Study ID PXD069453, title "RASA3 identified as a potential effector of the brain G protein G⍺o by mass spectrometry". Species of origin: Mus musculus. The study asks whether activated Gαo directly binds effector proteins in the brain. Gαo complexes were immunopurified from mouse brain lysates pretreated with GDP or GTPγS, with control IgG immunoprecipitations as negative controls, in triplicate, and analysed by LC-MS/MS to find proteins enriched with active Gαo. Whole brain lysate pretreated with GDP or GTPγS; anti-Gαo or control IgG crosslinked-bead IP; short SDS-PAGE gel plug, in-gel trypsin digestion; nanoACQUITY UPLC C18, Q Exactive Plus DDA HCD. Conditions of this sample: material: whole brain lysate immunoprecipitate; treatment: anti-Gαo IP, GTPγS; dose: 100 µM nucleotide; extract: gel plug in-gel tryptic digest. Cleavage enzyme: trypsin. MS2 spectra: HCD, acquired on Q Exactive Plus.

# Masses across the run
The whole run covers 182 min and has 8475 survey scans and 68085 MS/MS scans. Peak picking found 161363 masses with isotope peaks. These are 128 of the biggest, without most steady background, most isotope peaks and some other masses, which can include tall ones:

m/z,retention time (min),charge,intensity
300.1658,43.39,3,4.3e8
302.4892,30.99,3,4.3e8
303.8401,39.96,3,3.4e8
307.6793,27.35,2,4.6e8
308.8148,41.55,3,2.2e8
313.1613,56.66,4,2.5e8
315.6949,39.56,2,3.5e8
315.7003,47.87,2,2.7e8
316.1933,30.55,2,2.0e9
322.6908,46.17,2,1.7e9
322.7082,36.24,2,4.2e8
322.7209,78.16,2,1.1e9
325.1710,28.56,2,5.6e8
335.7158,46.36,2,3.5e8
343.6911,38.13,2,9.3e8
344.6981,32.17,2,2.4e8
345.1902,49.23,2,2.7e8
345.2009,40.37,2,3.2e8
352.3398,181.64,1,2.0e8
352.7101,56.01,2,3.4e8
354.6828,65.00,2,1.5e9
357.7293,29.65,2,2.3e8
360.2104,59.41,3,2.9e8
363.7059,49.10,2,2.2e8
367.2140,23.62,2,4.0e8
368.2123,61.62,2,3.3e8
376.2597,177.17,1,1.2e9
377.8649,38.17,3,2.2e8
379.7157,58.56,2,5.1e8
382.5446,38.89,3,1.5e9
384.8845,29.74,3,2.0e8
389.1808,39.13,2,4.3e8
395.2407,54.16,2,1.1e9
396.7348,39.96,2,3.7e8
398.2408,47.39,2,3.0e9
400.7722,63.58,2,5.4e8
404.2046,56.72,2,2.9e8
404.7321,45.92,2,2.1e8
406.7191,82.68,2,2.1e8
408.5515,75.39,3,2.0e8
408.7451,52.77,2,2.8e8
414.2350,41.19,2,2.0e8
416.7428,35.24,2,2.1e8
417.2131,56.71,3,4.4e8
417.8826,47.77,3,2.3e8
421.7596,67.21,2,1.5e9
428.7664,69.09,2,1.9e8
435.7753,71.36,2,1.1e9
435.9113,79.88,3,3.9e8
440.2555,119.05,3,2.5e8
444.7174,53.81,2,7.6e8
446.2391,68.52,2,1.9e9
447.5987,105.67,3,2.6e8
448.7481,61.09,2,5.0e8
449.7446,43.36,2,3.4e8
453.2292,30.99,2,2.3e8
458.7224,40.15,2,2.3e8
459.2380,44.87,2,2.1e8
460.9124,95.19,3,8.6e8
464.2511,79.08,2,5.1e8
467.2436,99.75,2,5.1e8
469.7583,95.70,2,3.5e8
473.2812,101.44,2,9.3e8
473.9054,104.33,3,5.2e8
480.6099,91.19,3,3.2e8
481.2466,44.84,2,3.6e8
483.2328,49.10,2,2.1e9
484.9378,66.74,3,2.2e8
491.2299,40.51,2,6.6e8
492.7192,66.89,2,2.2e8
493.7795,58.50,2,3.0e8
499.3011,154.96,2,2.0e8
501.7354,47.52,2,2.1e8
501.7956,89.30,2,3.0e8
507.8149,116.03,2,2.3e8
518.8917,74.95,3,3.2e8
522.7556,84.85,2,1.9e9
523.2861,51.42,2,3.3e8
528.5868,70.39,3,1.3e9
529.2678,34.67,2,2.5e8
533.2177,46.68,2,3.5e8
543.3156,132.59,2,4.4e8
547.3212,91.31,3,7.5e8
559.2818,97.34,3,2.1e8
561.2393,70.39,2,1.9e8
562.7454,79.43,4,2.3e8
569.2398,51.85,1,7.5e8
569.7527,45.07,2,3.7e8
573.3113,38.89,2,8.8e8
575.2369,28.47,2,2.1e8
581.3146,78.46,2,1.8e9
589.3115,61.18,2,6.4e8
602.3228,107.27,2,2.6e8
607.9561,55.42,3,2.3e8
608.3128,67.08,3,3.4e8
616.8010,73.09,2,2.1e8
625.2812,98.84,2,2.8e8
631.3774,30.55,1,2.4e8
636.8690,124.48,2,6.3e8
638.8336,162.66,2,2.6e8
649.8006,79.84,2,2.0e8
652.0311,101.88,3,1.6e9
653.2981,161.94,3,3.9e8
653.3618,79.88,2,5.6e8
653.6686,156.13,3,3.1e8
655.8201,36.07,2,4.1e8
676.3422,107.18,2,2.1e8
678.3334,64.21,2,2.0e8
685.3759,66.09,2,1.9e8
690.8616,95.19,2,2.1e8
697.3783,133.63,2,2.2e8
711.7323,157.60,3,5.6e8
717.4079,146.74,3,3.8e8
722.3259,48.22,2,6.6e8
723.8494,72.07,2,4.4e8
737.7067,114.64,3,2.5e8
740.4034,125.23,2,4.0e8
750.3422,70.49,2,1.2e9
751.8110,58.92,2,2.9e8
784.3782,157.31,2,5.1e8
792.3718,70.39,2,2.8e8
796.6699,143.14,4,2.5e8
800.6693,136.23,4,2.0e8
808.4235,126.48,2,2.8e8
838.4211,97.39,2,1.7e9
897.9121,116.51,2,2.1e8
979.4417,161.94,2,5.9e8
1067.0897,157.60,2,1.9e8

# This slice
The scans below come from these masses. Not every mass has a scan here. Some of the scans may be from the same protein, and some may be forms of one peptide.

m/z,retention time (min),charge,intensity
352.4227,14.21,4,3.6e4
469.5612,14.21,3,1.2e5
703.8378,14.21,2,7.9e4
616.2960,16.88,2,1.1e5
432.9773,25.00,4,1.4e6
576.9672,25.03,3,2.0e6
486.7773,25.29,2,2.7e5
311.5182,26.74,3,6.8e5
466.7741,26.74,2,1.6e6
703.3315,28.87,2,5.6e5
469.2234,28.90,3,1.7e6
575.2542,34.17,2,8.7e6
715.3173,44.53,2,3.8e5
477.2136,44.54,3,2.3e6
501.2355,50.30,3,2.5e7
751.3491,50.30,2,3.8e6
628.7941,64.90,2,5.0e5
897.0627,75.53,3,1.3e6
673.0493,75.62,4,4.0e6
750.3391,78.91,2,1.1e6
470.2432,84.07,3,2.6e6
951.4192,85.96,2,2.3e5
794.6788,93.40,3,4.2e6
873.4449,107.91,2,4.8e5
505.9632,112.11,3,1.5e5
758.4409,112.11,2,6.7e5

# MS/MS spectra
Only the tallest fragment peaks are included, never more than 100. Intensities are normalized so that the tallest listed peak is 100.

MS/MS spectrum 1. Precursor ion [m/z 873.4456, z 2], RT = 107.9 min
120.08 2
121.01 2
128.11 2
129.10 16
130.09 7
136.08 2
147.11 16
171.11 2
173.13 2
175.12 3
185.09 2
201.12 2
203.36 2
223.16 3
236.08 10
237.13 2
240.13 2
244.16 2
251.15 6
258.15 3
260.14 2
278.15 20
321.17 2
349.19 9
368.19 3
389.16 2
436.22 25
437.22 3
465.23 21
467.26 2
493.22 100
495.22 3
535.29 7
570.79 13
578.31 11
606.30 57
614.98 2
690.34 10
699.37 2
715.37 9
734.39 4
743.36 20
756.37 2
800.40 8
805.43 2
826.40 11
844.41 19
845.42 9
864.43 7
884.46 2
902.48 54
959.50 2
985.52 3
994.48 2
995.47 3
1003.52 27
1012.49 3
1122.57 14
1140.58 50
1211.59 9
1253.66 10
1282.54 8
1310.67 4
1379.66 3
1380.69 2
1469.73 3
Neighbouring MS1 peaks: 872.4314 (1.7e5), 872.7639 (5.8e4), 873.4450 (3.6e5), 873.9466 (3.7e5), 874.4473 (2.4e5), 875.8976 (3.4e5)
Peak annotations:
147.11 → y1 +K
278.15 → y2 +M
349.19 → y3 +A
436.22 → y4 +S
535.29 → y5 +V
734.39 → y8 +GAA
805.43 → y9 +A
902.48 → y10 +P
1003.52 → y11 +T
1253.66 → y13 +IH
493.22 → b4
606.30 → b5 +I
743.36 → b6 +H
844.41 → b7 +T
1012.49 → b9 +PA
1140.58 → b11 +GA
570.79 → b11^2
1211.59 → b12 +A
1310.67 → b13 +V
800.40 → b16^2 +SAM
129.10 → y1-H2O
130.09 → y1-NH3
260.14 → y2-H2O
884.46 → y10-H2O
985.52 → y11-H2O
826.40 → b7-H2O
994.48 → b9-H2O
1122.57 → b11-H2O
1379.66 → b14-H2O
690.34 → b14-H2O^2
465.23 → a4
578.31 → a5
715.37 → a6
864.43 → prec-H2O^2
171.11 → int. AV
223.16 → int. HI-CO
237.13 → int. VH
240.13 → int. AVS-H2O
251.15 → int. HI
258.15 → int. AVS
368.19 → int. PAGAA
467.26 → int. PAGAAV
Best candidate: C(pyrocam)IVHIHTPAGAAVSAMK 0.70

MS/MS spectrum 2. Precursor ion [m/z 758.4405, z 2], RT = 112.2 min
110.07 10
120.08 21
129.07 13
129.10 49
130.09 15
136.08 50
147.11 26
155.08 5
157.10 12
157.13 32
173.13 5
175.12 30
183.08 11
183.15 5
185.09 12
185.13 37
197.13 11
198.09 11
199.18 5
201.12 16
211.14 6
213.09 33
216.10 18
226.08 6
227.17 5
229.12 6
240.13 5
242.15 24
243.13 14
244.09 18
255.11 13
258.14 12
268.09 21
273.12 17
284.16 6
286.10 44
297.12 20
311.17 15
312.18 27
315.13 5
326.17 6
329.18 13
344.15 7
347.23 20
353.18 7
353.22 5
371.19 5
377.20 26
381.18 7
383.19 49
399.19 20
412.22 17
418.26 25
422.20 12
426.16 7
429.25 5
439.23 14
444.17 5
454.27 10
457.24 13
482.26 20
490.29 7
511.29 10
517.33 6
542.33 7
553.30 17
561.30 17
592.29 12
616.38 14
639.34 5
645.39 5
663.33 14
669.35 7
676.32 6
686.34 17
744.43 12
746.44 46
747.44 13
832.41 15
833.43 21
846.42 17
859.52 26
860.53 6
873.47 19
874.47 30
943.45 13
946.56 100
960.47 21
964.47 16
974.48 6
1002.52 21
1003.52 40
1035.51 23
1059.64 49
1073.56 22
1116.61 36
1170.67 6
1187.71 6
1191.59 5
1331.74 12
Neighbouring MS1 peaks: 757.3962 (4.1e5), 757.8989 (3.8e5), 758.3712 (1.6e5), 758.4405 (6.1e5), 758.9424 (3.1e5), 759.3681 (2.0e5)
Peak annotations:
147.11 → y1 +K
347.23 → y3 +SI
418.26 → y4 +A
517.33 → y5 +V
645.39 → y6 +Q
746.44 → y7 +T
859.52 → y8 +I
946.56 → y9 +S
1059.64 → y10 +L
1187.71 → y11 +Q
1331.74 → y13 +GS
185.13 → b2 +LA
242.15 → b3 +G
329.18 → b4 +S
457.24 → b5 +Q
129.10 → y1-H2O
130.09 → y1-NH3
1170.67 → y11-NH3
311.17 → b4-H2O
439.23 → b5-H2O
553.30 → b6-NH3
639.34 → b7-H2O
157.13 → a2
429.25 → a5
198.09 → int. AGS-H2O
216.10 → int. AGS
240.13 → int. VAS-H2O
255.11 → int. GSQ-H2O
258.14 → int. VAS
273.12 → int. GSQ
344.15 → int. AGSQ
Best candidate: LAGSQLSITQVASIK 0.99

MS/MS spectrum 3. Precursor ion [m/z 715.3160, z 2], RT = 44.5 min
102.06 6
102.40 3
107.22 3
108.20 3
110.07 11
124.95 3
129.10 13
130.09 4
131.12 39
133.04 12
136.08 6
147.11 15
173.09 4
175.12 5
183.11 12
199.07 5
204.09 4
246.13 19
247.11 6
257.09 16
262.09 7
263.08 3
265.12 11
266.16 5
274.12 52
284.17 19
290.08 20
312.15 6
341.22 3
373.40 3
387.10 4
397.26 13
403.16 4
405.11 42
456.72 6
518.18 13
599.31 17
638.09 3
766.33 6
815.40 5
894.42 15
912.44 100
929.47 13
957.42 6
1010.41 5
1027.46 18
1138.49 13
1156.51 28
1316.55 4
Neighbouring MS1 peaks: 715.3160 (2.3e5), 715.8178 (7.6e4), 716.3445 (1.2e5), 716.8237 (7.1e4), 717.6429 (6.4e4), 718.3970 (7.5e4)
Peak annotations:
147.11 → y1 +K
284.17 → y2 +H
397.26 → y3 +L
599.31 → y5 +SD
815.40 → y7 +TD
912.44 → y8 +P
456.72 → y8^2
1027.46 → y9 +D
1156.51 → y10 +E
1316.55 → y11 +C(cam)
274.12 → b2 +IC(cam)
403.16 → b3 +E
518.18 → b4 +D
129.10 → y1-H2O
130.09 → y1-NH3
266.16 → y2-H2O
894.42 → y8-H2O
1138.49 → y10-H2O
246.13 → a2
262.09 → int. C(cam)E-CO
290.08 → int. C(cam)E
387.10 → int. C(cam)ED-H2O
405.11 → int. C(cam)ED
102.06 → Imm-E
110.07 → Imm-H
133.04 → Imm-C(cam)
Best candidate: IC(cam)EDPTDSDLHK 0.99

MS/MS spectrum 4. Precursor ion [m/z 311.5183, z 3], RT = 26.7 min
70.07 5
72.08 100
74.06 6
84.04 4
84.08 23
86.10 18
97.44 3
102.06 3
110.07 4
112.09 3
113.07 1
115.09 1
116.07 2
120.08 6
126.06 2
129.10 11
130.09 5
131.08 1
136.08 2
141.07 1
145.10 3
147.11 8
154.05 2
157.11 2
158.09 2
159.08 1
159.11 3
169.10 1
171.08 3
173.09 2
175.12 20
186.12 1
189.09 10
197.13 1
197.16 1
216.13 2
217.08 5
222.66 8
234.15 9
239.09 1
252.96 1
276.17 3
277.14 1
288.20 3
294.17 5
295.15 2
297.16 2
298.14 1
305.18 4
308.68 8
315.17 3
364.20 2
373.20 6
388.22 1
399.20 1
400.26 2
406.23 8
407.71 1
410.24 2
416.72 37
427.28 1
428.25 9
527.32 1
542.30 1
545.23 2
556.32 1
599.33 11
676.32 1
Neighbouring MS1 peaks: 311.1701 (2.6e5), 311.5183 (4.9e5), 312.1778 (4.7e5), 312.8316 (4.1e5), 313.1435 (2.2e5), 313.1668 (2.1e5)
Peak annotations:
147.11 → y1 +K
74.06 → y1^2
234.15 → y2 +S
305.18 → y3 +A
406.23 → y4 +T
186.12 → b2 +KG
315.17 → b3 +E
428.25 → b4 +L
527.32 → b5 +V
129.10 → y1-H2O
130.09 → y1-NH3
216.13 → y2-H2O
388.22 → y4-H2O
169.10 → b2-NH3
297.16 → b3-H2O
298.14 → b3-NH3
410.24 → b4-H2O
400.26 → a4
131.08 → int. AS-CO
141.07 → int. AS-H2O
145.10 → int. TA-CO
159.08 → int. AS
173.09 → int. TA
72.08 → Imm-V
84.04 → Imm-E-H2O
84.08 → Imm-K-NH3
86.10 → Imm-L/I
102.06 → Imm-E
Best candidate: KGELVTASK 0.99

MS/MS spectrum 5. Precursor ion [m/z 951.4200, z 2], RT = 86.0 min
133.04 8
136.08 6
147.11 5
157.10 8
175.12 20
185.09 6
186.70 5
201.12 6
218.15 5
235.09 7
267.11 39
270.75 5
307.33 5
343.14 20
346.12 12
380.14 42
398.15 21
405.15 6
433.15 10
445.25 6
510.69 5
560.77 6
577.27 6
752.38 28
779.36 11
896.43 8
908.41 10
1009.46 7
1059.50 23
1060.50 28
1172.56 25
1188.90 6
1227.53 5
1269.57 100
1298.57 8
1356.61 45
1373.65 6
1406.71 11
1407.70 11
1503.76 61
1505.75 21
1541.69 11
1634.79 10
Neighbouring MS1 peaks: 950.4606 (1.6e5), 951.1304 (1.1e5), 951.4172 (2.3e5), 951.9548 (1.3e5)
Peak annotations:
175.12 → y1 +R
577.27 → y4 +SWE
779.36 → y6 +TT
908.41 → y7 +E
1009.46 → y8 +T
1269.57 → y10 +PY
1356.61 → y11 +S
1541.69 → y13 +GQ
201.12 → b2 +LS
343.14 → b3-H2O
346.12 → int. C(cam)GQ
433.15 → int. SC(cam)GQ
133.04 → Imm-C(cam)
136.08 → Imm-Y
Best candidate: LSC(cam)GQSPYTETTSWER 0.99

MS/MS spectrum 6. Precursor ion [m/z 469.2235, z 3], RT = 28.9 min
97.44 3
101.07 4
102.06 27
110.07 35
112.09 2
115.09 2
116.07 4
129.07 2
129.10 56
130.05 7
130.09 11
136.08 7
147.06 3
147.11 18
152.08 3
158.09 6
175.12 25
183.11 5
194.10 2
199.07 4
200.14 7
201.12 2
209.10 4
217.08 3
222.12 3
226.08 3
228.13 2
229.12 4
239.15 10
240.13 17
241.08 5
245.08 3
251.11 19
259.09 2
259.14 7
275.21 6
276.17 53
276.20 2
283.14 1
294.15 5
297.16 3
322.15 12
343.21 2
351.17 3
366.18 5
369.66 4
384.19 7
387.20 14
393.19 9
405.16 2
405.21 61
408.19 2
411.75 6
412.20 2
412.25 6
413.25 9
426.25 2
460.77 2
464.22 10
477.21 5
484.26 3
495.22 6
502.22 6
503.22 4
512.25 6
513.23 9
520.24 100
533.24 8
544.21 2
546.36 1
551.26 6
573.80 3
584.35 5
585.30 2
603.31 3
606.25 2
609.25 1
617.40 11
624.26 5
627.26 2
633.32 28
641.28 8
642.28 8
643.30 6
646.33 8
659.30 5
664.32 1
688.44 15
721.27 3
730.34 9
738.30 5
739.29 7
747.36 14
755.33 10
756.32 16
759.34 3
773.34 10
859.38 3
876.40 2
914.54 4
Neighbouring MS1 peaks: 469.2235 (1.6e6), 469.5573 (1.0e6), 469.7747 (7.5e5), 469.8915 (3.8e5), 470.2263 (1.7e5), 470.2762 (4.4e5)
Peak annotations:
175.12 → y1 +R
276.17 → y2 +T
405.21 → y3 +E
520.24 → y4 +D
633.32 → y5 +L
747.36 → y6 +N
876.40 → y7 +E
659.30 → b6
773.34 → b7 +N
158.09 → y1-NH3
259.14 → y2-NH3
387.20 → y3-H2O
194.10 → y3-H2O^2
502.22 → y4-H2O
503.22 → y4-NH3
730.34 → y6-NH3
859.38 → y7-NH3
239.15 → b2-H2O
240.13 → b2-NH3
297.16 → b3-NH3
384.19 → b4-NH3
512.25 → b5-H2O
513.23 → b5-NH3
641.28 → b6-H2O
642.28 → b6-NH3
755.33 → b7-H2O
756.32 → b7-NH3
101.07 → a1
199.07 → int. SE-H2O
200.14 → int. NL-CO
201.12 → int. LD-CO
217.08 → int. SE
228.13 → int. NL
229.12 → int. LD
241.08 → int. EE-H2O
245.08 → int. DE
259.09 → int. EE
102.06 → Imm-E
112.09 → Imm-R-NH3
Best candidate: QKGSEENLDETR 0.99

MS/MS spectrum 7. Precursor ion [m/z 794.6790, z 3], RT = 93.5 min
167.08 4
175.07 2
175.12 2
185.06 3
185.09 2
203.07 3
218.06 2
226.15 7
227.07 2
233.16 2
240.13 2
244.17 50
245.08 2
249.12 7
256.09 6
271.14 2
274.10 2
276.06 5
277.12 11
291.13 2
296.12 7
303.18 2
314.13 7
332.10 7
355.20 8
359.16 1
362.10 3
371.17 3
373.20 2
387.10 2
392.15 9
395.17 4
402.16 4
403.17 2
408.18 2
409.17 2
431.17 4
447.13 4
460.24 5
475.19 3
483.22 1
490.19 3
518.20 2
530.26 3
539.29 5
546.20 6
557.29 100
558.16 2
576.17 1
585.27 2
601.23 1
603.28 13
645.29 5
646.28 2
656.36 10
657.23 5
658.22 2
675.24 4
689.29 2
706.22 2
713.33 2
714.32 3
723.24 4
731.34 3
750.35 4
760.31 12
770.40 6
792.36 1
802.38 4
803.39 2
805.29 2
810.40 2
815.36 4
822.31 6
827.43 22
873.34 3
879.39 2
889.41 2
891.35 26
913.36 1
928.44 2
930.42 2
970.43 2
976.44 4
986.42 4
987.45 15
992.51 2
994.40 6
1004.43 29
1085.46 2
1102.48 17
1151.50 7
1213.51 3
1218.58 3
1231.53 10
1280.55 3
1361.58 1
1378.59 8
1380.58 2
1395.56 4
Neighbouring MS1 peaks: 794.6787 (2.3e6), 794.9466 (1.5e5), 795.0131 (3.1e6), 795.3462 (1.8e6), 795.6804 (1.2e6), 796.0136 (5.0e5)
Peak annotations:
244.17 → y2 +PK
373.20 → y3 +E
460.24 → y4 +S
557.29 → y5 +P
656.36 → y6 +V
770.40 → y7 +N
827.43 → y8 +G
987.45 → y9 +C(cam)
1102.48 → y10 +D
1231.53 → y11 +E
1378.59 → y12 +F
203.07 → b2 +DS
274.10 → b3 +A
402.16 → b4 +Q
530.26 → b5 +K
645.29 → b6 +D
760.31 → b7 +D
891.35 → b8 +M
1004.43 → b9 +I
1151.50 → b10 +F
1280.55 → b11 +E
1395.56 → b12 +D
913.36 → b16^2
226.15 → y2-H2O
355.20 → y3-H2O
539.29 → y5-H2O
810.40 → y8-NH3
970.43 → y9-NH3
1085.46 → y10-NH3
1213.51 → y11-H2O
1361.58 → y12-NH3
185.06 → b2-H2O
256.09 → b3-H2O
873.34 → b8-H2O
986.42 → b9-H2O
175.07 → a2
976.44 → a9
167.08 → int. PS-H2O
185.09 → int. PS
218.06 → int. C(cam)G
227.07 → int. ED-H2O
245.08 → int. ED
249.12 → int. FE-CO
271.14 → int. GNV
276.06 → int. DC(cam)
277.12 → int. FE
296.12 → int. PSE-H2O
314.13 → int. PSE
332.10 → int. C(cam)GN
359.16 → int. KDD
362.10 → int. DDM
392.15 → int. FED
431.17 → int. C(cam)GNV
447.13 → int. DC(cam)GN
475.19 → int. DDMI
490.19 → int. KDDM
Best candidate: DSAQKDDMIFEDC(cam)GNVPSEPK 0.99

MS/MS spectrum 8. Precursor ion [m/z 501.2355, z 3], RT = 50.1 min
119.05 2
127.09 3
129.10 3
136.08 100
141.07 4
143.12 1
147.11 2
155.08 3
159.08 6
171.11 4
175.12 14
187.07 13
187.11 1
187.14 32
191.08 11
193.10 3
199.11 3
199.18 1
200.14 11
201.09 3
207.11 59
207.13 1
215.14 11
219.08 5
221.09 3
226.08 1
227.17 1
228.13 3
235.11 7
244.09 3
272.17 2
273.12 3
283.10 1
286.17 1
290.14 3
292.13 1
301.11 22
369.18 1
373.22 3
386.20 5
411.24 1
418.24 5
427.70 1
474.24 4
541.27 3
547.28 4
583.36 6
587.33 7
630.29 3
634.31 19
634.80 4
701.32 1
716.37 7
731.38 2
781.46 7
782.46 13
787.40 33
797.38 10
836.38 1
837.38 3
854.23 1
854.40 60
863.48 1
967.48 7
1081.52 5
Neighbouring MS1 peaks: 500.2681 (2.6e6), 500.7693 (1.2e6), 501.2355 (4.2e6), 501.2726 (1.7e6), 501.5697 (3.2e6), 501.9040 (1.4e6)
Peak annotations:
175.12 → y1 +R
290.14 → y2 +D
418.24 → y3 +K
547.28 → y4 +E
634.31 → y5 +S
797.38 → y6 +Y
854.40 → y7 +G
427.70 → y7^2
967.48 → y8 +I
1081.52 → y9 +N
541.27 → y9^2
235.11 → b2 +AY
292.13 → b3 +G
273.12 → y2-NH3
836.38 → y7-H2O
837.38 → y7-NH3
630.29 → b6-H2O
207.11 → a2
143.12 → int. IG-CO
159.08 → int. GE-CO
171.11 → int. IG
187.07 → int. GE
193.10 → int. YG-CO
200.14 → int. NI-CO
221.09 → int. YG
226.08 → int. EN-H2O
228.13 → int. NI
244.09 → int. EN
283.10 → int. GEN-H2O
301.11 → int. GEN
136.08 → Imm-Y
Best candidate: AYGENIGYSEKDR 0.99

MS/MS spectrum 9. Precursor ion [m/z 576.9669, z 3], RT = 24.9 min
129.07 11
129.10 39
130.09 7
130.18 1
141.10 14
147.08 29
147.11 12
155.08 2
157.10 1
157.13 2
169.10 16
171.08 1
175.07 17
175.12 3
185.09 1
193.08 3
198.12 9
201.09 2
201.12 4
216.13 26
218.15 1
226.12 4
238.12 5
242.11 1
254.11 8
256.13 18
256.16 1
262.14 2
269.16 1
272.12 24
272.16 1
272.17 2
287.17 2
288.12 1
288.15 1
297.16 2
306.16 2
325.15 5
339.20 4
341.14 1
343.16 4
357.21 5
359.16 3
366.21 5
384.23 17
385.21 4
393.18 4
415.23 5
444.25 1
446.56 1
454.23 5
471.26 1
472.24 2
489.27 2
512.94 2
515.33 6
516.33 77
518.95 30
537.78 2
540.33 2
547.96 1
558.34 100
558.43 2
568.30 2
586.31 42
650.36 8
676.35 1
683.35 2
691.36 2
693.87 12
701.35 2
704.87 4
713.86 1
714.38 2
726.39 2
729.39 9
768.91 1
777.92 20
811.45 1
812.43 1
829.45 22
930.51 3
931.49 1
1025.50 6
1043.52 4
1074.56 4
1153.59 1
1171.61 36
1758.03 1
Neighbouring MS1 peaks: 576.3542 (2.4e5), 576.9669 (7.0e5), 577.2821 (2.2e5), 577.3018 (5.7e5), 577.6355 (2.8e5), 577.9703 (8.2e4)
Peak annotations:
147.11 → y1 +K
218.15 → y2 +A
489.27 → y5 +PSS
829.45 → y8 +PSR
415.23 → y8^2
930.51 → y9 +T
1074.56 → y11 +GS
537.78 → y11^2
1171.61 → y12 +P
586.31 → y12^2
650.36 → y13^2 +K
693.87 → y14^2 +S
729.39 → y15^2 +A
777.92 → y16^2 +P
518.95 → y16^3
547.96 → y17^3 +S
175.07 → b2 +SS
272.12 → b3 +P
343.16 → b4 +A
129.10 → y1-H2O
130.09 → y1-NH3
201.12 → y2-NH3
287.17 → y3-H2O
288.15 → y3-NH3
472.24 → y5-NH3
812.43 → y8-NH3
1153.59 → y12-H2O
768.91 → y16-H2O^2
254.11 → b3-H2O
325.15 → b4-H2O
147.08 → a2
238.12 → int. SPA-H2O
242.11 → int. PGS
256.13 → int. SPA
384.23 → int. PASK
Best candidate: SSPASKPGSTPSRPSSAK 0.99

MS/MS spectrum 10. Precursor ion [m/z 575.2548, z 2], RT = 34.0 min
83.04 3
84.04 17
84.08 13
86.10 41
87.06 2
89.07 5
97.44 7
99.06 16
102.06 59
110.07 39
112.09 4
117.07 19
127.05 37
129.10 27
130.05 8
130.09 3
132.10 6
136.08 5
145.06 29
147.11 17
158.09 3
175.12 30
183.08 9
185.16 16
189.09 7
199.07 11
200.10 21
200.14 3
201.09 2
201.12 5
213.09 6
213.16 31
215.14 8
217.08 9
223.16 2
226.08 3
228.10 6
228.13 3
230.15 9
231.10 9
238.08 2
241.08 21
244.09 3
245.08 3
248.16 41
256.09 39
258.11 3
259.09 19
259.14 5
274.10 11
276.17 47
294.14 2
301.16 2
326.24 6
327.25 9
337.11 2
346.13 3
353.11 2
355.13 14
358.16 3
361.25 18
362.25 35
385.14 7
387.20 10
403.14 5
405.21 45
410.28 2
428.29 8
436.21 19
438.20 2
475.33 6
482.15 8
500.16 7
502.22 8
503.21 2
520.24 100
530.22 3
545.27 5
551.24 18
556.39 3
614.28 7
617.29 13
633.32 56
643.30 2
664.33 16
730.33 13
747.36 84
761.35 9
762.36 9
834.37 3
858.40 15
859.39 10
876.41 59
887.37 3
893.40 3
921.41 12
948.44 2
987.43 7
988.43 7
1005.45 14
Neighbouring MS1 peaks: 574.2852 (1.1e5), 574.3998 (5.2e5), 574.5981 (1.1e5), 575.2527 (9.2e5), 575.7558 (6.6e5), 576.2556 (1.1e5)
Against scan 6, the neutral mass is about 256.15 Da lighter. Shared peaks include that scan's y1, y2, y3, y4, y5, y6 and y7. Shifted by that mass: scan 6's b6 to 403.14 (b4 here).
Peak annotations:
175.12 → y1 +R
276.17 → y2 +T
405.21 → y3 +E
520.24 → y4 +D
633.32 → y5 +L
747.36 → y6 +N
876.41 → y7 +E
1005.45 → y8 +E
145.06 → b2 +GS
274.10 → b3 +E
403.14 → b4 +E
158.09 → y1-NH3
259.14 → y2-NH3
387.20 → y3-H2O
502.22 → y4-H2O
503.21 → y4-NH3
730.33 → y6-NH3
858.40 → y7-H2O
987.43 → y8-H2O
988.43 → y8-NH3
127.05 → b2-H2O
256.09 → b3-H2O
385.14 → b4-H2O
500.16 → b5-NH3
117.07 → a2
189.09 → int. SE-CO
199.07 → int. SE-H2O
200.14 → int. NL-CO
213.09 → int. ET-H2O
217.08 → int. SE
226.08 → int. EN-H2O
228.13 → int. NL
231.10 → int. ET
241.08 → int. EE-H2O
244.09 → int. EN
245.08 → int. DE
259.09 → int. EE
346.13 → int. SEE
358.16 → int. LDE
84.04 → Imm-E-H2O
86.10 → Imm-L/I
87.06 → Imm-N
102.06 → Imm-E
112.09 → Imm-R-NH3
Best candidate: GSEENLDETR 0.99

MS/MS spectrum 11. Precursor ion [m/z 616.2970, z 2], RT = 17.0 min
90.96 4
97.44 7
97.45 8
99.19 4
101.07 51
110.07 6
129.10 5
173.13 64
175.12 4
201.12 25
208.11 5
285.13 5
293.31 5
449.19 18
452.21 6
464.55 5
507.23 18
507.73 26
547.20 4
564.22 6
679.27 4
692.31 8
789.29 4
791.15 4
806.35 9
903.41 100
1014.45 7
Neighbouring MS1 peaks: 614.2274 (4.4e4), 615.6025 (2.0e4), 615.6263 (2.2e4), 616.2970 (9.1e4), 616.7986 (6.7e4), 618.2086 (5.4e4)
Peak annotations:
175.12 → y1 +R
449.19 → y3 +NC(cam)
564.22 → y4 +D
692.31 → y5 +K
806.35 → y6 +N
903.41 → y7 +P
452.21 → y7^2
201.12 → b2 +TV
1014.45 → y8-NH3
507.23 → y8-H2O^2
507.73 → y8-NH3^2
173.13 → a2
101.07 → Imm-Q
Best candidate: TVQPNKDNC(cam)R 0.99

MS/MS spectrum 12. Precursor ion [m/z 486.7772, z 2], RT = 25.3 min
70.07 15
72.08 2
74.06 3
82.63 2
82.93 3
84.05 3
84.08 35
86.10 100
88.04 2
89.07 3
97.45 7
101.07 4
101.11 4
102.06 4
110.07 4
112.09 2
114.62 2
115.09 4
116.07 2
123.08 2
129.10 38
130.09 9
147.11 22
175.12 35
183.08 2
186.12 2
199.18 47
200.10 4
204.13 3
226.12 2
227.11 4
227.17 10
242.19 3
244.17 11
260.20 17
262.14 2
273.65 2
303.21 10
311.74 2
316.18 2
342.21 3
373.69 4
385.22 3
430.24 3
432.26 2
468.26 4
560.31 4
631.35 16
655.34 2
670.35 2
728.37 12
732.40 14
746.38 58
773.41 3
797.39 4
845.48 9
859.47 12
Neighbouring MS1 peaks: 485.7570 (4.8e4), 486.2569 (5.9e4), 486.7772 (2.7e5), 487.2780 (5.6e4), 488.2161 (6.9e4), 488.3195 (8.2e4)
Peak annotations:
175.12 → y1 +R
303.21 → y2 +K
432.26 → y3 +E
560.31 → y4 +Q
631.35 → y5 +A
316.18 → y5^2
746.38 → y6 +D
373.69 → y6^2
859.47 → y7 +I
430.24 → y7^2
227.17 → b2 +II
342.21 → b3 +D
670.35 → b6 +AQE
728.37 → y6-H2O
199.18 → a2
200.10 → int. AQ
84.05 → Imm-E-H2O
84.08 → Imm-K-NH3
86.10 → Imm-L/I
88.04 → Imm-D
101.07 → Imm-Q
101.11 → Imm-K
102.06 → Imm-E
112.09 → Imm-R-NH3
Best candidate: IIDAQEKR 0.99

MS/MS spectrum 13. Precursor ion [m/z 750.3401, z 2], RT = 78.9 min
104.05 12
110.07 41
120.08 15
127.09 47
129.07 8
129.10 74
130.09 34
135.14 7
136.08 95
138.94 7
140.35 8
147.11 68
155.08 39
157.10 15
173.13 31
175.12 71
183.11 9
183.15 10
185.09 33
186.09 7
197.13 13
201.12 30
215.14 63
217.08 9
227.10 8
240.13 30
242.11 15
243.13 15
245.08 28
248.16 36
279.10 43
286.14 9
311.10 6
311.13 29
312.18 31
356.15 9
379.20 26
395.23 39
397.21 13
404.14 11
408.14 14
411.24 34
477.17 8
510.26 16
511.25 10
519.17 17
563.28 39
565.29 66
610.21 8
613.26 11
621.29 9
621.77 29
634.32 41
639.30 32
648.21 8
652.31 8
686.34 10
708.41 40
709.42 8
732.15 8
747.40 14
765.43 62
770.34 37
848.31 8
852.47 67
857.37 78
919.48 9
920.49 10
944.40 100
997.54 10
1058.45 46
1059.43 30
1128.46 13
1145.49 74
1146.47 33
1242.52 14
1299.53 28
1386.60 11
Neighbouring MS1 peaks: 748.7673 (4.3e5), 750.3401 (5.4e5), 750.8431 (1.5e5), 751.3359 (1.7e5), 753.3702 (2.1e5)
Peak annotations:
147.11 → y1 +K
248.16 → y2 +T
395.23 → y3 +F
510.26 → y4 +D
639.30 → y5 +E
770.34 → y6 +M
857.37 → y7 +S
944.40 → y8 +S
1058.45 → y9 +N
1145.49 → y10 +S
1242.52 → y11 +P
621.77 → y11^2
201.12 → b2 +LS
129.10 → y1-H2O
130.09 → y1-NH3
621.29 → y5-H2O
1128.46 → y10-NH3
613.26 → y11-NH3^2
183.11 → b2-H2O
240.13 → b3-H2O
173.13 → a2
242.11 → int. SGP
104.05 → Imm-M
120.08 → Imm-F
Best candidate: LSGPSNSSMEDFTK 0.99

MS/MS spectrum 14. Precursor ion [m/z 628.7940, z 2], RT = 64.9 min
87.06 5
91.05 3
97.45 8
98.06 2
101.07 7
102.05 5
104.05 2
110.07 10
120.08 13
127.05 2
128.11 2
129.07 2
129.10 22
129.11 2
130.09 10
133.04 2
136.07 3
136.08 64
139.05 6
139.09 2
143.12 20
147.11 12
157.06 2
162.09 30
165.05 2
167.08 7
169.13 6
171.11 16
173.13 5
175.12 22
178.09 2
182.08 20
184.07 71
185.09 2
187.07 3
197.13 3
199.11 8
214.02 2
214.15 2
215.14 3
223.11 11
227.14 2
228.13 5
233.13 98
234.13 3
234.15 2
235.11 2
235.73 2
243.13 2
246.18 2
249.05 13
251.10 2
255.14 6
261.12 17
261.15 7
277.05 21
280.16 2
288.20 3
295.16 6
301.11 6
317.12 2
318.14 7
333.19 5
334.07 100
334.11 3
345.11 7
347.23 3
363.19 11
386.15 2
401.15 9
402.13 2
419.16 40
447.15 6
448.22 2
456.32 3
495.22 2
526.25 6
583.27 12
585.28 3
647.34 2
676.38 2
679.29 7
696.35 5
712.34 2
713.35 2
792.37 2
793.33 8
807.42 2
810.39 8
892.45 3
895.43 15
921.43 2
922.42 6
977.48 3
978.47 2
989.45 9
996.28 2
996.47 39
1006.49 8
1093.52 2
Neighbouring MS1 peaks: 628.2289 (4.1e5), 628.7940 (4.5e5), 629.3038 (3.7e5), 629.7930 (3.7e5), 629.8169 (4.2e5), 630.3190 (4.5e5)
Peak annotations:
147.11 → y1 +K
363.19 → y3 +SE
526.25 → y4 +Y
583.27 → y5 +G
696.35 → y6 +I
810.39 → y7 +N
996.47 → y9 +GE
98.06 → b1 +(+26)-A
261.12 → b2 +Y
318.14 → b3 +G
129.10 → y1-H2O
130.09 → y1-NH3
792.37 → y7-H2O
921.43 → y8-H2O
922.42 → y8-NH3
978.47 → y9-H2O
233.13 → a2
301.11 → int. GEN
87.06 → Imm-N
102.05 → Imm-E
136.08 → Imm-Y
Best candidate: (+26)-AYGENIGYSEK 0.80

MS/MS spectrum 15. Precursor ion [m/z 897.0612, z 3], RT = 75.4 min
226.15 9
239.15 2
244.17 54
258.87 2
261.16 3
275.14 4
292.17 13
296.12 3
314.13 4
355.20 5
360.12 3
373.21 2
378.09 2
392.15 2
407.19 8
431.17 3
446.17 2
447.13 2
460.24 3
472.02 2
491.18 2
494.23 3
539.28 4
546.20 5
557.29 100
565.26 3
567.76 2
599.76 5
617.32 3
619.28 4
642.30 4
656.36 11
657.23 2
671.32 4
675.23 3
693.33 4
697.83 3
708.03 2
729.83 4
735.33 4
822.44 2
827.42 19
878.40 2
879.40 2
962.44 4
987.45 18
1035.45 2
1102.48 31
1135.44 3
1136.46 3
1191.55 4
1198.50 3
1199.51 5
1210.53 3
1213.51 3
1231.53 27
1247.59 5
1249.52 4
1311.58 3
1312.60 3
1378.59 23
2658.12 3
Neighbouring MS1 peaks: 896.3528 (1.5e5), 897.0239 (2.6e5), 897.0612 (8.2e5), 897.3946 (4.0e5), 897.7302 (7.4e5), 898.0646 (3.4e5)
Relative to scan 7, the neutral mass is about 307.15 Da heavier. Shared peaks include scan 7's y4, y5, y6, y8, y9, y10, y11 and y12. Moved by the same mass: scan 7's b8 to 1198.50 (b10 here), b9 to 1311.58 (b11 here).
Peak annotations:
244.17 → y2 +PK
373.21 → y3 +E
460.24 → y4 +S
557.29 → y5 +P
656.36 → y6 +V
827.42 → y8 +GN
987.45 → y9 +C(cam)
1102.48 → y10 +D
1231.53 → y11 +E
1378.59 → y12 +F
1199.51 → y21^2
292.17 → b2 +YK
407.19 → b3 +D
494.23 → b4 +S
565.26 → b5 +A
693.33 → b6 +Q
1198.50 → b10
599.76 → b10^2
1311.58 → b11 +I
729.83 → b12^2 +F
226.15 → y2-H2O
355.20 → y3-H2O
539.28 → y5-H2O
1213.51 → y11-H2O
275.14 → b2-NH3
1247.59 → b11-CH4SO
261.16 → int. IF
296.12 → int. PSE-H2O
314.13 → int. PSE
378.09 → int. DDM(ox)
392.15 → int. FED
431.17 → int. C(cam)GNV
447.13 → int. DC(cam)GN
491.18 → int. DDM(ox)I
1312.60 → b11 iso1
Best candidate: YKDSAQKDDM(ox)IFEDC(cam)GNVPSEPK 0.99

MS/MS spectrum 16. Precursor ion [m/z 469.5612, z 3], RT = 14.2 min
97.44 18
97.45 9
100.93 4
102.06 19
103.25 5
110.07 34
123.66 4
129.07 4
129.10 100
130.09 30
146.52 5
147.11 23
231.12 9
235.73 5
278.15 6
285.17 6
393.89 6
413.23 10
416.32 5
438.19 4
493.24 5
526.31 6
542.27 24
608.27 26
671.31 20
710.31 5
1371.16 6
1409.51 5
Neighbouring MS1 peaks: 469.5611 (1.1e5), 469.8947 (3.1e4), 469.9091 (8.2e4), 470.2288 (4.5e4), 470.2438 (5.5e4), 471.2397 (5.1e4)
Peak annotations:
147.11 → y1 +K
278.15 → y2 +M
493.24 → y4 +SQ
608.27 → y5 +D
285.17 → b2 +RQ
413.23 → b3 +Q
542.27 → b4 +E
671.31 → b5 +E
129.10 → y1-H2O
130.09 → y1-NH3
102.06 → Imm-E
Best candidate: RQQEEKDSQMK 0.99

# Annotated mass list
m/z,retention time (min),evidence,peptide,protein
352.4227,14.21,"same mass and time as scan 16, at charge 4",RQQEEKDSQMK,Rasal2
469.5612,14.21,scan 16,RQQEEKDSQMK,Rasal2
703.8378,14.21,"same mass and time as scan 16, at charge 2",RQQEEKDSQMK,Rasal2
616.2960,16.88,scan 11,TVQPNKDNC(cam)R,Rasal2
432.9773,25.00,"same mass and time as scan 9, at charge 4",SSPASKPGSTPSRPSSAK,Mapre2
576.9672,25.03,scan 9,SSPASKPGSTPSRPSSAK,Mapre2
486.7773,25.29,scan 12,IIDAQEKR,Rasal2
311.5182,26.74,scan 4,KGELVTASK,a variant or close relative of Add1
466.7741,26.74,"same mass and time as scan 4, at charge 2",KGELVTASK,a variant or close relative of Add1
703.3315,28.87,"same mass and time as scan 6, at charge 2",QKGSEENLDETR,Add1
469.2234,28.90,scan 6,QKGSEENLDETR,Add1
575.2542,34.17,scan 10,GSEENLDETR,Add1
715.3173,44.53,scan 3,IC(cam)EDPTDSDLHK,Rasal2
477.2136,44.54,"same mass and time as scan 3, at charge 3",IC(cam)EDPTDSDLHK,Rasal2
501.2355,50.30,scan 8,AYGENIGYSEKDR,Atp1b1
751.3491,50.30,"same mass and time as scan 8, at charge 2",AYGENIGYSEKDR,Atp1b1
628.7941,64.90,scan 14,(+26)-AYGENIGYSEK (uncertain),"Atp1b1, if the peptide is right"
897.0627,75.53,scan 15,YKDSAQKDDM(ox)IFEDC(cam)GNVPSEPK,Atp1b1
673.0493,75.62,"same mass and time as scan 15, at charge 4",YKDSAQKDDM(ox)IFEDC(cam)GNVPSEPK,Atp1b1
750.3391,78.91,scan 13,LSGPSNSSMEDFTK,Rasal2
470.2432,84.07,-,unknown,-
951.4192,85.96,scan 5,LSC(cam)GQSPYTETTSWER,Rasal2
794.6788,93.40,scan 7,DSAQKDDMIFEDC(cam)GNVPSEPK,Atp1b1
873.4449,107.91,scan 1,C(pyrocam)IVHIHTPAGAAVSAMK (uncertain),"Add1, if the peptide is right"
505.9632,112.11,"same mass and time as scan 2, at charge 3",LAGSQLSITQVASIK,Rasal2
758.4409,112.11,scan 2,LAGSQLSITQVASIK,Rasal2

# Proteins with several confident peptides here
- Scans 2, 3, 5, 11, 12, 13 and 16: 7 peptides of RAS protein activator like 2 (Rasal2, E9PW37). These scans cover residues 77-92, 303-312, 796-807, 880-894, 970-983, 1188-1198 and 1228-1235 of its 1286 residues.
- Scans 4, 6 and 10: 3 peptides of Alpha-adducin (Add1, Q9QYC0) or of its close relatives. Scan 1 may belong here too.
- Scans 7, 8 and 15: 3 peptides of Sodium/potassium-transporting ATPase subunit beta-1 (Atp1b1, P14094). These scans cover residues 112-134 and 279-291 of its 304 residues. Scan 14 may belong here too.